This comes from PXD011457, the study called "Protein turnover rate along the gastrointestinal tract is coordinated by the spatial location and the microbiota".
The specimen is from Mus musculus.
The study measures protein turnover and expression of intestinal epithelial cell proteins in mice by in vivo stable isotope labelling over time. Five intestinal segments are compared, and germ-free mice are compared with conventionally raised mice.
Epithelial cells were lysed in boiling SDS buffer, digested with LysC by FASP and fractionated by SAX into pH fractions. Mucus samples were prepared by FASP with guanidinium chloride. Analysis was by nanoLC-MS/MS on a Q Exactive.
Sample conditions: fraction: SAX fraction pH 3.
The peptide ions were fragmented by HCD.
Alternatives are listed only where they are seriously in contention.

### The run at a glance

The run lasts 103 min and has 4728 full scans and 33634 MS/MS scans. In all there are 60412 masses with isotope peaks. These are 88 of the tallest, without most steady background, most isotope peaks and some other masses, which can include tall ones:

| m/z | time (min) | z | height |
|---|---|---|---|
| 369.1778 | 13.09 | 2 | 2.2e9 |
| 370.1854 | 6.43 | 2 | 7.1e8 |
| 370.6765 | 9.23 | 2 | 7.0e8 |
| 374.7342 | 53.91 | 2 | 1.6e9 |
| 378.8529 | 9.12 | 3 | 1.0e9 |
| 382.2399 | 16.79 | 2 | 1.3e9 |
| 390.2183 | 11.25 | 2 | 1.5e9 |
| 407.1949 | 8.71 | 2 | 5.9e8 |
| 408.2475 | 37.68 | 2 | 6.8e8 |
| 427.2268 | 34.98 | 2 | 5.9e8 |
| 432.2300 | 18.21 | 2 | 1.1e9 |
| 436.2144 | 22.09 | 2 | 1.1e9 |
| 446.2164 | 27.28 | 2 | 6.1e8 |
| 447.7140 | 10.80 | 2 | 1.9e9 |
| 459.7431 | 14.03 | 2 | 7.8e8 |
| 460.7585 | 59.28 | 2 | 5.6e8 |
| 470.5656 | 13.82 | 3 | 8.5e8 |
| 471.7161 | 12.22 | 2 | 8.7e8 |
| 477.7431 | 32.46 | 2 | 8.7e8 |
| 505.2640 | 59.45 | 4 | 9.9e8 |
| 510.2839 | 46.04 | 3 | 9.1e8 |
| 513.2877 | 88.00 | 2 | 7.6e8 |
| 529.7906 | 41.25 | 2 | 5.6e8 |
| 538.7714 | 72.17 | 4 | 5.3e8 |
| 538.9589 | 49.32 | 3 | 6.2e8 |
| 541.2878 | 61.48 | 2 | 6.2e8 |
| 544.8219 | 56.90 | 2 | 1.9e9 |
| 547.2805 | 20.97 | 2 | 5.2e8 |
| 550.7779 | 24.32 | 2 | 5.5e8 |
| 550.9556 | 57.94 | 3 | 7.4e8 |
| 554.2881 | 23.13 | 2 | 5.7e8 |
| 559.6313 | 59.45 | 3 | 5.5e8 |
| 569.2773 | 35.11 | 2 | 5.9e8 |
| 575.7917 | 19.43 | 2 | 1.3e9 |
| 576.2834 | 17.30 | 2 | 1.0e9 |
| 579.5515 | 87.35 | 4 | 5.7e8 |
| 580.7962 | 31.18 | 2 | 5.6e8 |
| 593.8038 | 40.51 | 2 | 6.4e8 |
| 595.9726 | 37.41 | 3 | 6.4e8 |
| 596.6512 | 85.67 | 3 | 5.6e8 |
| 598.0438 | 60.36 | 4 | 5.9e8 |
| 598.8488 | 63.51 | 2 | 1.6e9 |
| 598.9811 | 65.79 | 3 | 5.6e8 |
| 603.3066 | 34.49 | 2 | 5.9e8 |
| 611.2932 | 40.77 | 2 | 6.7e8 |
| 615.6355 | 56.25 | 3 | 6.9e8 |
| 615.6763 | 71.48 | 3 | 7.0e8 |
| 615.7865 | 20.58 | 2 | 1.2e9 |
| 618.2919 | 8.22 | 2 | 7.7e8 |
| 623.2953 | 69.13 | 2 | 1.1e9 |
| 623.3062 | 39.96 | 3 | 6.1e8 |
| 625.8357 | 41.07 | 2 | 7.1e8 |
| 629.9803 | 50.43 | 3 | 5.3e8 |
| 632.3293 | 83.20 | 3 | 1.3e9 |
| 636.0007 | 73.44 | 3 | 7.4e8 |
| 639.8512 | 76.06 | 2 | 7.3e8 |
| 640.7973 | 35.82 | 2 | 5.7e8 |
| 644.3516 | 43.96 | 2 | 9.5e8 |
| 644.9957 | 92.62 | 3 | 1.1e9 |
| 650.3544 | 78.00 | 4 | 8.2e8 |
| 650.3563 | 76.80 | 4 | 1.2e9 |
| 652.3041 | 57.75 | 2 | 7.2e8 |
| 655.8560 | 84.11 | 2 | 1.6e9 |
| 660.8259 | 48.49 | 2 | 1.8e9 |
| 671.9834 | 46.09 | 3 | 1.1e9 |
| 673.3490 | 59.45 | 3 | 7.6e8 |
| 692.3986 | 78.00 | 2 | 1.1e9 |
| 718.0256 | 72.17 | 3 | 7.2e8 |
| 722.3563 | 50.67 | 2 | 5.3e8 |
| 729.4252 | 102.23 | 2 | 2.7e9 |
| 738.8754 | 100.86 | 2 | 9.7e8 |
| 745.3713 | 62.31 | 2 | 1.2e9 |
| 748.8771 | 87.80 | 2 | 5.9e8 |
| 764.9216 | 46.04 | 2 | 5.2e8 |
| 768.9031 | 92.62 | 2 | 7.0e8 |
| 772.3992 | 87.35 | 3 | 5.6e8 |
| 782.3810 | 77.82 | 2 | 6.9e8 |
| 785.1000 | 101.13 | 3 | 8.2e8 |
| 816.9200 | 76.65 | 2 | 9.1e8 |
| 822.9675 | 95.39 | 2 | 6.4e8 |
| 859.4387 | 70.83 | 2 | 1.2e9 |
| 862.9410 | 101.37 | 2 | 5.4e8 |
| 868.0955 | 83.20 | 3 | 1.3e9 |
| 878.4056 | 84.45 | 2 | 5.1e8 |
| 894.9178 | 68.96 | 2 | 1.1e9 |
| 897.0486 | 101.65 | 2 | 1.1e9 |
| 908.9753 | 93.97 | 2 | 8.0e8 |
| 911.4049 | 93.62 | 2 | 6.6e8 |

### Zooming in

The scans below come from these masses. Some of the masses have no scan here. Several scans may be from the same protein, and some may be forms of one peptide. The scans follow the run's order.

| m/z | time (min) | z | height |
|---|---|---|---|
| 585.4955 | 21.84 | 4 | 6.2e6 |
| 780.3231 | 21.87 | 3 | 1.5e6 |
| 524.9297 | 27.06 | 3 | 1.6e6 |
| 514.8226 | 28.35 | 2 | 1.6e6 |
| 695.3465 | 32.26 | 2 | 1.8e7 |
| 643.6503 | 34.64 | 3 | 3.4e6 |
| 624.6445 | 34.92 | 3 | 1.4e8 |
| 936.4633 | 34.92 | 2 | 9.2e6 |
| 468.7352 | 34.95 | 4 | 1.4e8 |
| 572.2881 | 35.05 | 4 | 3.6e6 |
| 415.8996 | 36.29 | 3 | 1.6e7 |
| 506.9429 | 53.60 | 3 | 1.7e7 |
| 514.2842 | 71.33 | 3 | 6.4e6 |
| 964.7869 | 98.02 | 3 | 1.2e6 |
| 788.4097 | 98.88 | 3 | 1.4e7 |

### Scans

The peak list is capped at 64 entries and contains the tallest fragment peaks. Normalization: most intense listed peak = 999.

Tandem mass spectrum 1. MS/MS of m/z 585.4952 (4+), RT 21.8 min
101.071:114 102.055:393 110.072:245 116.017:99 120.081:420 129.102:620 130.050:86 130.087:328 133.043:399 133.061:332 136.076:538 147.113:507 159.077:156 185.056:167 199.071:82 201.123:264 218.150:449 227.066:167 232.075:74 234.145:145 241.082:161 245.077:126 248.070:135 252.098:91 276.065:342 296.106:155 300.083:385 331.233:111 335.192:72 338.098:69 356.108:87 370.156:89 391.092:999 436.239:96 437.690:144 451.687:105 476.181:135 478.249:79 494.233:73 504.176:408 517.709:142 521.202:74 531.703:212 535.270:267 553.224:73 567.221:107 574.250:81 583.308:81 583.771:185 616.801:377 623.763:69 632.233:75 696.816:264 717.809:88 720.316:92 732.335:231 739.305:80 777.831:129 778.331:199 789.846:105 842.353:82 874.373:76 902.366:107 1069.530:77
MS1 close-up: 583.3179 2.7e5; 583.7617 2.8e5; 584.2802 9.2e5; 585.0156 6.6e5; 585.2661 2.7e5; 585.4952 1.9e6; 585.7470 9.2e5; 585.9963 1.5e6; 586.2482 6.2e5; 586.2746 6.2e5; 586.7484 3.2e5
Matched peaks: 101.071 is immonium Q | 102.055 is immonium E | 110.072 is immonium H | 129.102 is y1-H2O+ | 130.087 is y1-NH3+ | 133.043 is immonium C(cam) | 136.076 is immonium Y | 147.113 is y1+ | 201.123 is y2-NH3+ | 218.150 is y2+ | 227.066 is int ED-H2O | 232.075 is int AC(cam) | 245.077 is int ED | 248.070 is a2+ | 276.065 is b2+ | 331.233 is y3+ | 391.092 is b3+ | 476.181 is a4+ | 478.249 is y9++ | 504.176 is b4+ | 535.270 is y10++ | 616.801 is y11++ | 632.233 is b5+ | 696.816 is y12++ | 732.335 is y13++ | 789.846 is y14++ | 1069.530 is y10+
Proposed sequence: DC(cam)DLQEDAC(cam)YNC(cam)GRGGHIAK, probability 99%
Source protein: a variant or close relative of CCHC-type zinc finger nucleic acid binding protein (Cnbp, P53996)

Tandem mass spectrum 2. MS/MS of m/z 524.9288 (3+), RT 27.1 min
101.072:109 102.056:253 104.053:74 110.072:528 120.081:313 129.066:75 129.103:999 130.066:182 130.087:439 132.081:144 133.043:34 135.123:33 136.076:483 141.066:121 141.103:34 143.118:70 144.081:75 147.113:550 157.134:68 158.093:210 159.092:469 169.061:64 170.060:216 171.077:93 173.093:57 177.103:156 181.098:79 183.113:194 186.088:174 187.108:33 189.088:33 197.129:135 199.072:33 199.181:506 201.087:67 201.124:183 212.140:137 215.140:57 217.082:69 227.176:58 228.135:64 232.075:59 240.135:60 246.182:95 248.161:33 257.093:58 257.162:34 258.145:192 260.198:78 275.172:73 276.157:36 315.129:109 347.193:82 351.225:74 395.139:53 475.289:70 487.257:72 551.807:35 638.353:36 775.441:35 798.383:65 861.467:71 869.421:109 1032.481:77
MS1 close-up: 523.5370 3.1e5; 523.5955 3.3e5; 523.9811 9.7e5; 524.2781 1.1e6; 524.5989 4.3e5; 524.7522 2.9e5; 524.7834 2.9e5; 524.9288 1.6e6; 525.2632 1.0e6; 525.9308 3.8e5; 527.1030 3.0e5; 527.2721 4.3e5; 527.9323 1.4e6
Matched peaks: 102.056 is immonium E | 129.103 is y1-H2O+ | 130.087 is y1-NH3+ | 133.043 is immonium C(cam) | 136.076 is immonium Y | 147.113 is y1+ | 199.181 is a2+ | 227.176 is b2+ | 258.145 is y2-H2O+ | 276.157 is y2+ | 315.129 is int NAE | 347.193 is y3+ | 395.139 is int YAC(cam) | 475.289 is y4+ | 638.353 is y5+ | 798.383 is y6+ | 869.421 is y7+ | 1032.481 is y8+
Proposed sequence: LINAEYAC(cam)YKAEK, probability 99%
Source protein: Rap1 GTPase-activating protein 1 (Rap1gap, A2ALS5)

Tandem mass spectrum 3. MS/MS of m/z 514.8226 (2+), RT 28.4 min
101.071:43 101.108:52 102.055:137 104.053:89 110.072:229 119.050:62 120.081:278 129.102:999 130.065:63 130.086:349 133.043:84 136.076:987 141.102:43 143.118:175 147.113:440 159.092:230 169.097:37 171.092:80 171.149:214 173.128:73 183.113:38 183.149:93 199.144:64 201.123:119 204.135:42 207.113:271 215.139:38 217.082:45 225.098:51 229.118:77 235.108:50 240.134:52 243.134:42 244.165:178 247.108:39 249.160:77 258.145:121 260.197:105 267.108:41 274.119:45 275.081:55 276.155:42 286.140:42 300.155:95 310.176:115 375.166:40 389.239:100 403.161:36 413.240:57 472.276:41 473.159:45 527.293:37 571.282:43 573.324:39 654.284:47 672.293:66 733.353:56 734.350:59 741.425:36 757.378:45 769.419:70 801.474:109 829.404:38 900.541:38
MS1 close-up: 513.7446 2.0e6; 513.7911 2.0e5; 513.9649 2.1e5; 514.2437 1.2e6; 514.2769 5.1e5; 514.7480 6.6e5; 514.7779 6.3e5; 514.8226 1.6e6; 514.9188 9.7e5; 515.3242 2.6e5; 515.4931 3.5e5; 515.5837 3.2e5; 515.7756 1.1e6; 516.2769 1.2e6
Matched peaks: 101.108 is a1+ | 102.055 is immonium E | 129.102 is y1-H2O+ | 130.086 is y1-NH3+ | 147.113 is y1+ | 258.145 is y2-H2O+ | 276.155 is y2+ | 389.239 is y3+ | 801.474 is y7+ | 900.541 is y8+
Proposed sequence: KVADLILEK, probability 99%
Source protein: Syndetin (Vps50, Q8CI71)

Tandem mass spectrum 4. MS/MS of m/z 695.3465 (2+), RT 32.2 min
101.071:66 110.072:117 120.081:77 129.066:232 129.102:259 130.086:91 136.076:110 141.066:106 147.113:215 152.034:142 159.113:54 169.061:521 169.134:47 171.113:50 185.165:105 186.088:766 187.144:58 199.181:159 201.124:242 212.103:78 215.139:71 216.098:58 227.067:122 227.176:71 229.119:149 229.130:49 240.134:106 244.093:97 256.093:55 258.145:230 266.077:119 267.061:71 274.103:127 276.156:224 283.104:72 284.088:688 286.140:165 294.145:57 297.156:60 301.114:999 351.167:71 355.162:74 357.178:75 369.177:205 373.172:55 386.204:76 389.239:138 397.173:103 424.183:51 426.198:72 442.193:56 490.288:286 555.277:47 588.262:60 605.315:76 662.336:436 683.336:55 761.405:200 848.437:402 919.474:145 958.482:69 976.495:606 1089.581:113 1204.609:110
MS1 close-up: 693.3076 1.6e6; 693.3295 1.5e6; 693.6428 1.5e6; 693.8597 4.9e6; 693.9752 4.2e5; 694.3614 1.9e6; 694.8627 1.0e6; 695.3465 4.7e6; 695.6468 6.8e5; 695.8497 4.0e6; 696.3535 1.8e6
Matched peaks: 101.071 is immonium Q | 129.066 is int GA | 129.102 is y1-H2O+ | 130.086 is y1-NH3+ | 147.113 is y1+ | 169.061 is b2-NH3+ | 171.113 is int LG | 186.088 is b2+ | 187.144 is int TI-CO | 201.124 is int DL-CO | 215.139 is int TI | 216.098 is int GAS | 229.119 is int DL | 244.093 is int QD | 256.093 is int GDT-H2O | 258.145 is y2-H2O+ | 274.103 is int GDT | 276.156 is y2+ | 283.104 is b3-H2O+ | 284.088 is b3-NH3+ | 286.140 is int DLG | 301.114 is b3+ | 357.178 is int QDL | 373.172 is int VGDT | 389.239 is y3+ | 397.173 is b4-NH3+ | 490.288 is y4+ | 605.315 is y5+ | 662.336 is y6+ | 761.405 is y7+ | 848.437 is y8+ | 919.474 is y9+ | 958.482 is y10-H2O+ | 976.495 is y10+ | 1089.581 is y11+ | 1204.609 is y12+
Proposed sequence: GQDLGASVGDTIEK, probability 99%
Source protein: Purine nucleoside phosphorylase (Pnp2, Q9D8C9)

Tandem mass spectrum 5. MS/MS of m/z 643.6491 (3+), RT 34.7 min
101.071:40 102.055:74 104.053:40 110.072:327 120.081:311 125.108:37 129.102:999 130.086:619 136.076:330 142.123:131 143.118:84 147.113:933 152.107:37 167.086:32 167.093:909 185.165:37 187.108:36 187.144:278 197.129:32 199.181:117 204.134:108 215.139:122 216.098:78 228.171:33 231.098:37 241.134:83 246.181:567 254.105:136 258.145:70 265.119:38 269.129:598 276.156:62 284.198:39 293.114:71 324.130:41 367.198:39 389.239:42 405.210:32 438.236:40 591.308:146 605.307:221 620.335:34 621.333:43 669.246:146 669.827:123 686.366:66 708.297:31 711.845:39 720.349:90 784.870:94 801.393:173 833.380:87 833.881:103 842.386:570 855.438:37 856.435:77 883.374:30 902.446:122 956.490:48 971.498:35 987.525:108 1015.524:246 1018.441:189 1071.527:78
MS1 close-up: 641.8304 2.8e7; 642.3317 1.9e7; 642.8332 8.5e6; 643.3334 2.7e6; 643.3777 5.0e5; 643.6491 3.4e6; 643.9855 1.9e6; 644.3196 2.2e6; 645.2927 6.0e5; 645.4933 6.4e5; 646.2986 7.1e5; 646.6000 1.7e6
Matched peaks: 102.055 is immonium E | 104.053 is immonium M | 110.072 is immonium H | 129.102 is y1-H2O+ | 130.086 is y1-NH3+ | 143.118 is a2+ | 147.113 is y1+ | 187.144 is int TL-CO | 197.129 is int TL-H2O | 215.139 is int TL | 228.171 is y2-H2O+ | 231.098 is int ET | 246.181 is y2+ | 284.198 is b3+ | 324.130 is int H(cam)E | 605.307 is b10++ | 669.827 is b11++ | 686.366 is b6+ | 711.845 is b12-NH3++ | 720.349 is y6+ | 784.870 is b13++ | 801.393 is b7+ | 833.380 is b14-H2O++ | 833.881 is b14-NH3++ | 842.386 is b14++ | 902.446 is b8+ | 987.525 is a9+ | 1015.524 is b9+
Proposed sequence: LGLMRDDTLH(cam)ETEDVK, probability 90%
Source protein: Cytochrome b-c1 complex subunit 7 (Uqcrb, Q9D855)

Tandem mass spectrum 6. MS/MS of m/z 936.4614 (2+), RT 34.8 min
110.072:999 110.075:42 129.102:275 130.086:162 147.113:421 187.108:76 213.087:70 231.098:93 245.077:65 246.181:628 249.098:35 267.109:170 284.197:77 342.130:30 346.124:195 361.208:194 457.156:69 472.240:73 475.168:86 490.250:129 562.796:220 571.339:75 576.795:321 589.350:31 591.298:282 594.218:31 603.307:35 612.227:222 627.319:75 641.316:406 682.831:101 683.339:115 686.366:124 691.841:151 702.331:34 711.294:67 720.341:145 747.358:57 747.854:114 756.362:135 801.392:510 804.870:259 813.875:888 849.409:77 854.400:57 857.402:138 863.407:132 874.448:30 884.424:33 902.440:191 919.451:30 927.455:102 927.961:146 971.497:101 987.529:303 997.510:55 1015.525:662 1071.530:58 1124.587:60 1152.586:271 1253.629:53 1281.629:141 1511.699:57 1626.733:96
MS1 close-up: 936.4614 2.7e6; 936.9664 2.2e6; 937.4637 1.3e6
Compared with scan 5, this peptide measures about 57.02 Da lighter. Recurring here: scan 5's b3+, b6+, b7+, b8+, b9+, y1+, y2+ and y6+. Moved by the same mass, divided by the ion's charge: that scan's b10++ to 576.795, b11++ to 641.316, b13++ to 756.362, b14++ to 813.875.
Matched peaks: 110.072 is immonium H | 129.102 is y1-H2O+ | 130.086 is y1-NH3+ | 147.113 is y1+ | 213.087 is int ET-H2O | 231.098 is int ET | 245.077 is int ED | 246.181 is y2+ | 249.098 is int HE-H2O | 267.109 is int HE | 284.197 is b3+ | 346.124 is int TED | 361.208 is y3+ | 472.240 is y4-H2O+ | 475.168 is int ETED | 490.250 is y4+ | 571.339 is b5+ | 576.795 is b10++ | 591.298 is y5+ | 641.316 is b11++ | 682.831 is b12-H2O++ | 683.339 is b12-H2O++ 13C | 686.366 is b6+ | 691.841 is b12++ | 702.331 is y6-H2O+ | 720.341 is y6+ | 747.358 is b13-H2O++ | 747.854 is b13-NH3++ | 756.362 is b13++ | 801.392 is b7+ | 804.870 is b14-H2O++ | 813.875 is b14++ | 854.400 is b15-H2O++ | 857.402 is y7+ | 863.407 is b15++ | 874.448 is a8+ | 884.424 is b8-H2O+ | 902.440 is b8+ | 927.455 is precursor-H2O++ | 927.961 is precursor-H2O++ 13C | 987.529 is a9+ | 997.510 is b9-H2O+ | 1015.525 is b9+ | 1071.530 is y9+ | 1124.587 is a10+ | 1152.586 is b10+ | 1253.629 is a11+ | 1281.629 is b11+ | 1626.733 is b14+
Proposed sequence: LGLMRDDTLHETEDVK, probability 99%
Source protein: Cytochrome b-c1 complex subunit 7 (Uqcrb, Q9D855)

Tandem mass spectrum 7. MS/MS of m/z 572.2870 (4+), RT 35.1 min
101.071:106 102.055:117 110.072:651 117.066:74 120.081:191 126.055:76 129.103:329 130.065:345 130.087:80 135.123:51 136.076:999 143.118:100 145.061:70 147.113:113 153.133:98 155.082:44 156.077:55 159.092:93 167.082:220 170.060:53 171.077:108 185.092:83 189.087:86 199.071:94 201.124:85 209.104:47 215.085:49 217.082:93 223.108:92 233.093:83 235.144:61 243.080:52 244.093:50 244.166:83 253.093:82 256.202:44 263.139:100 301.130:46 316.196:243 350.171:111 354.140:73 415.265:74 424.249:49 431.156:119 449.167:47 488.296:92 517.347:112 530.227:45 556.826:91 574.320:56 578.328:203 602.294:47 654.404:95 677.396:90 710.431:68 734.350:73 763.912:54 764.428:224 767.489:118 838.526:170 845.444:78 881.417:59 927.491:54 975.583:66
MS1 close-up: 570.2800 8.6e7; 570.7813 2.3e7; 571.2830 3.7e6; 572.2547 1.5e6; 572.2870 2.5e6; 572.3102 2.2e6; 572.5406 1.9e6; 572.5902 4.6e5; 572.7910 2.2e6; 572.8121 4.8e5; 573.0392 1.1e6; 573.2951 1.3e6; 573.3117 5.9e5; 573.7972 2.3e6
Matched peaks: 110.072 is immonium H | 117.066 is a2+ | 129.103 is y1-H2O+ | 130.087 is y1-NH3+ | 136.076 is immonium Y | 145.061 is b2+ | 147.113 is y1+ | 354.140 is int TDH | 488.296 is y8++ | 517.347 is y4+ | 556.826 is y9++ | 654.404 is y5+ | 763.912 is y13++ | 767.489 is y6+ | 838.526 is y7+ | 845.444 is y14++ | 975.583 is y8+
Proposed sequence: SGVTDHYALDDHHALHLTRK, probability 90%
Source protein: Methylcrotonoyl-CoA carboxylase beta chain, mitochondrial (Mccc2, Q3ULD5)

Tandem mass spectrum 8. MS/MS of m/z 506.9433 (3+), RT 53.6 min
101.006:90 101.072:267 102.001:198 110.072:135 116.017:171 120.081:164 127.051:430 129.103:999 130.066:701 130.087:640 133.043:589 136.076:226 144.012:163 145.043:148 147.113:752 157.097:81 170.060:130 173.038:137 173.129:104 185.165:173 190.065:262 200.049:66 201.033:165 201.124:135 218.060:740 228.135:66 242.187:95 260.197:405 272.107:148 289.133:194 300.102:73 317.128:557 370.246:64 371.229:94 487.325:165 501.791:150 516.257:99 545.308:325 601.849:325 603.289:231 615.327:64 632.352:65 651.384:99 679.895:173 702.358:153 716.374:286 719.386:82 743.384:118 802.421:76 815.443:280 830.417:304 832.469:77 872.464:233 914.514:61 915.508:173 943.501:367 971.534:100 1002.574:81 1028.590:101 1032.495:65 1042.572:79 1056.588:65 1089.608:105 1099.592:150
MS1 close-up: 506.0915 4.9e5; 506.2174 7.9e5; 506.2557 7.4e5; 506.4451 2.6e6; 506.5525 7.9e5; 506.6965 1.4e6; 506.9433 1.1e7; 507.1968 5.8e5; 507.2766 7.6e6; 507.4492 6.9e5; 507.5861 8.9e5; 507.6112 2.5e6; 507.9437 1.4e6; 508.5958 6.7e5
Matched peaks: 101.072 is immonium Q | 120.081 is immonium F | 129.103 is y1-H2O+ | 130.087 is y1-NH3+ | 133.043 is a1+ | 147.113 is y1+ | 157.097 is int GV | 173.129 is int IS-CO | 190.065 is a2+ | 200.049 is b2-H2O+ | 201.124 is int IS | 218.060 is b2+ | 228.135 is int VQ | 242.187 is y2-H2O+ | 260.197 is y2+ | 289.133 is a3+ | 317.128 is b3+ | 370.246 is y3-H2O+ | 371.229 is y3-NH3+ | 487.325 is y4+ | 501.791 is y8++ | 516.257 is int PRFD | 545.308 is y9++ | 601.849 is y10++ | 615.327 is int PRFDV | 651.384 is y11++ | 679.895 is y12++ | 743.384 is int PRFDVQ | 1002.574 is y8+ | 1032.495 is b9+ | 1089.608 is y9+
Proposed sequence: C(cam)GVISPRFDVQLK, probability 99%
Source protein: Small ribosomal subunit protein uS8 (Rps15a, P62245)

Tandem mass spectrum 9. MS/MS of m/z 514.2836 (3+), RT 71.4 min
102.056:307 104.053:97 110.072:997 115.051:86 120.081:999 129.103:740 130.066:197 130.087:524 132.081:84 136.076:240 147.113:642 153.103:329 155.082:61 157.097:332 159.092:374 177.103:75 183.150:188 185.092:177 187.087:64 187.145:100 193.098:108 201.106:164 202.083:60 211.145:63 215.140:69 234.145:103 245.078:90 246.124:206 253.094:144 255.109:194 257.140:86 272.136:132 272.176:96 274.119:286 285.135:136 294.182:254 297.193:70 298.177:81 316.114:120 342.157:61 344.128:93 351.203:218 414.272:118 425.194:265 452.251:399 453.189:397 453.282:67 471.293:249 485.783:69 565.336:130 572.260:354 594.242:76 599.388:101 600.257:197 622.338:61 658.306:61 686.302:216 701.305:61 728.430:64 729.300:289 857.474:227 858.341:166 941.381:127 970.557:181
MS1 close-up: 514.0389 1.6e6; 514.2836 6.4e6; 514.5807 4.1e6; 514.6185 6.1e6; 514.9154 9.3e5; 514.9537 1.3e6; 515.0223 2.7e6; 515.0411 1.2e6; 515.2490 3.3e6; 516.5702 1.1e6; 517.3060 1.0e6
Matched peaks: 102.056 is immonium E | 129.103 is y1-H2O+ | 130.087 is y1-NH3+ | 147.113 is y1+ | 157.097 is a2+ | 159.092 is immonium W | 185.092 is b2+ | 298.177 is b3+ | 414.272 is y4+ | 471.293 is y5+ | 485.783 is y9++ | 599.388 is y6+ | 622.338 is y11++ | 728.430 is y7+ | 857.474 is y8+ | 970.557 is y9+
Proposed sequence: SPLSWIEEKGPGLK, probability 99%
Source protein: Biliverdin reductase A (Blvra, Q9CY64)

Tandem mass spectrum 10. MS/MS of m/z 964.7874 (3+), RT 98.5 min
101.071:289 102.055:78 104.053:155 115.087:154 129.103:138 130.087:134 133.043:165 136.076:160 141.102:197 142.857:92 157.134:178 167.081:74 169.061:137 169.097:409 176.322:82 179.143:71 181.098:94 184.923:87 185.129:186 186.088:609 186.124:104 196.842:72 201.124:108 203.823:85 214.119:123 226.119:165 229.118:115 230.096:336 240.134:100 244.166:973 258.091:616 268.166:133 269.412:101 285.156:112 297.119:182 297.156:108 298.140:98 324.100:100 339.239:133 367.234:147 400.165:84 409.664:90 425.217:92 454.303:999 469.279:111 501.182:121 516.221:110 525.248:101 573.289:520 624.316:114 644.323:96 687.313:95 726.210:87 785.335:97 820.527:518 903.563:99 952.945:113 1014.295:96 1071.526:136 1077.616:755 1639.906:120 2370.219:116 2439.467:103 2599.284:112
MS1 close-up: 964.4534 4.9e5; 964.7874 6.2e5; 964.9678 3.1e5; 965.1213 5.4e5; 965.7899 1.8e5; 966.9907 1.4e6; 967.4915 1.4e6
Matched peaks: 101.071 is immonium Q | 102.055 is immonium E | 104.053 is immonium M | 129.103 is y1-H2O+ | 130.087 is y1-NH3+ | 133.043 is immonium C(cam) | 136.076 is immonium Y | 244.166 is y2+ | 268.166 is int PGL | 285.156 is int GQV | 324.100 is b2+ | 339.239 is y3-H2O+ | 367.234 is int PGLV | 454.303 is y4+ | 525.248 is int PC(cam)PGL | 624.316 is int PC(cam)PGLV | 820.527 is y8+ | 1077.616 is y10+
Proposed sequence: YC(cam)LREC(cam)MC(cam)EVEGQVPC(cam)PGLVPLPK picked at isotope +1, probability 60%
Source protein: Small ribosomal subunit protein mS25 (Mrps25, Q9D125), if the peptide is right

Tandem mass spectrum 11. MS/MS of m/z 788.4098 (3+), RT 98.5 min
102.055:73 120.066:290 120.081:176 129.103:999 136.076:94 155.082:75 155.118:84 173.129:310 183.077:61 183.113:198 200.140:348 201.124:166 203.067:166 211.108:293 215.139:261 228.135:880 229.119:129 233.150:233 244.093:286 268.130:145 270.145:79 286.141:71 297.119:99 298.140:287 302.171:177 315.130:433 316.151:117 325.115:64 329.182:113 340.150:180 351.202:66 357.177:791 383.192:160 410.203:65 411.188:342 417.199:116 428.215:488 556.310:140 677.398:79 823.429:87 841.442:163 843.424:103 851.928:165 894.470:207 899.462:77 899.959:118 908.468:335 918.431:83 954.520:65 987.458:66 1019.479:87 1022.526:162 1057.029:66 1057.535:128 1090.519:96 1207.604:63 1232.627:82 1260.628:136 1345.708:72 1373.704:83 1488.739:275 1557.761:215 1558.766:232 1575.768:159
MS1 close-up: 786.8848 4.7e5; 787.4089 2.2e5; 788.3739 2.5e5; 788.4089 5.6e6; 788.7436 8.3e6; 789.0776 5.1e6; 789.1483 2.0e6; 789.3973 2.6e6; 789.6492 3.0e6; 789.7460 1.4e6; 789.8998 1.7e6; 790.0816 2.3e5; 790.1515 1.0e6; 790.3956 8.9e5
Matched peaks: 102.055 is y1-H2O+ | 120.066 is y1+ | 173.129 is int SL-CO | 183.113 is int SL-H2O | 200.140 is a2+ | 201.124 is int SL | 203.067 is int DS | 211.108 is b2-NH3+ | 215.139 is y2-H2O+ | 228.135 is b2+ | 229.119 is int ID | 233.150 is y2+ | 244.093 is int NE | 268.130 is int PST-H2O | 270.145 is b5-NH3++ | 286.141 is int PST | 297.119 is int NEA-H2O | 298.140 is int DSL-H2O | 302.171 is y3-H2O+ | 315.130 is int NEA | 316.151 is int DSL | 329.182 is a3+ | 340.150 is b3-NH3+ | 357.177 is b3+ | 410.203 is b4-H2O+ | 411.188 is b4-NH3+ | 417.199 is y4-H2O+ | 428.215 is b4+ | 556.310 is b5+ | 823.429 is b8-H2O+ | 841.442 is b8+ | 851.928 is b16++ | 899.462 is b17-H2O++ | 899.959 is b17-NH3++ | 908.468 is b17++ | 954.520 is b9+ | 1022.526 is b19++ | 1057.029 is b20-H2O++ | 1057.535 is b20-NH3++
Proposed sequence: LNEAKPSTIATSMRDSLIDSLT, probability 99%
Source protein: Eukaryotic translation initiation factor 6 (Eif6, O55135)

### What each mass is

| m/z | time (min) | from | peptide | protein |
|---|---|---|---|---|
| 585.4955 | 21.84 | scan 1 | DC(cam)DLQEDAC(cam)YNC(cam)GRGGHIAK | a variant or close relative of Cnbp |
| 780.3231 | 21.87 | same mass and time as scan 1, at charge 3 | DC(cam)DLQEDAC(cam)YNC(cam)GRGGHIAK | a variant or close relative of Cnbp |
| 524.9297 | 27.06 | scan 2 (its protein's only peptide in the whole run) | LINAEYAC(cam)YKAEK | Rap1gap (rests on one peptide) |
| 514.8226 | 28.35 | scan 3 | KVADLILEK | Vps50 |
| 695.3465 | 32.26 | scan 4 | GQDLGASVGDTIEK | Pnp2 |
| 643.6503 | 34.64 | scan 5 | LGLMRDDTLH(cam)ETEDVK | Uqcrb |
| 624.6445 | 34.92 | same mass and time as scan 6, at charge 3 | LGLMRDDTLHETEDVK | Uqcrb |
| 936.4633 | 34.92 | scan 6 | LGLMRDDTLHETEDVK | Uqcrb |
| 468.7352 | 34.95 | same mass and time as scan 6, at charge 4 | LGLMRDDTLHETEDVK | Uqcrb |
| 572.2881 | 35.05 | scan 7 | SGVTDHYALDDHHALHLTRK | Mccc2 |
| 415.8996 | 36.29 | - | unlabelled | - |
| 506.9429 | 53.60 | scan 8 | C(cam)GVISPRFDVQLK | Rps15a |
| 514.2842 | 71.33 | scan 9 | SPLSWIEEKGPGLK | Blvra |
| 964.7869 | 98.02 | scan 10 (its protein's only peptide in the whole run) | YC(cam)LREC(cam)MC(cam)EVEGQVPC(cam)PGLVPLPK picked at isotope +1 (uncertain) | Mrps25, if the peptide is right (rests on one peptide) |
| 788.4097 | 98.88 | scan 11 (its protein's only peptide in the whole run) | LNEAKPSTIATSMRDSLIDSLT | Eif6 (rests on one peptide) |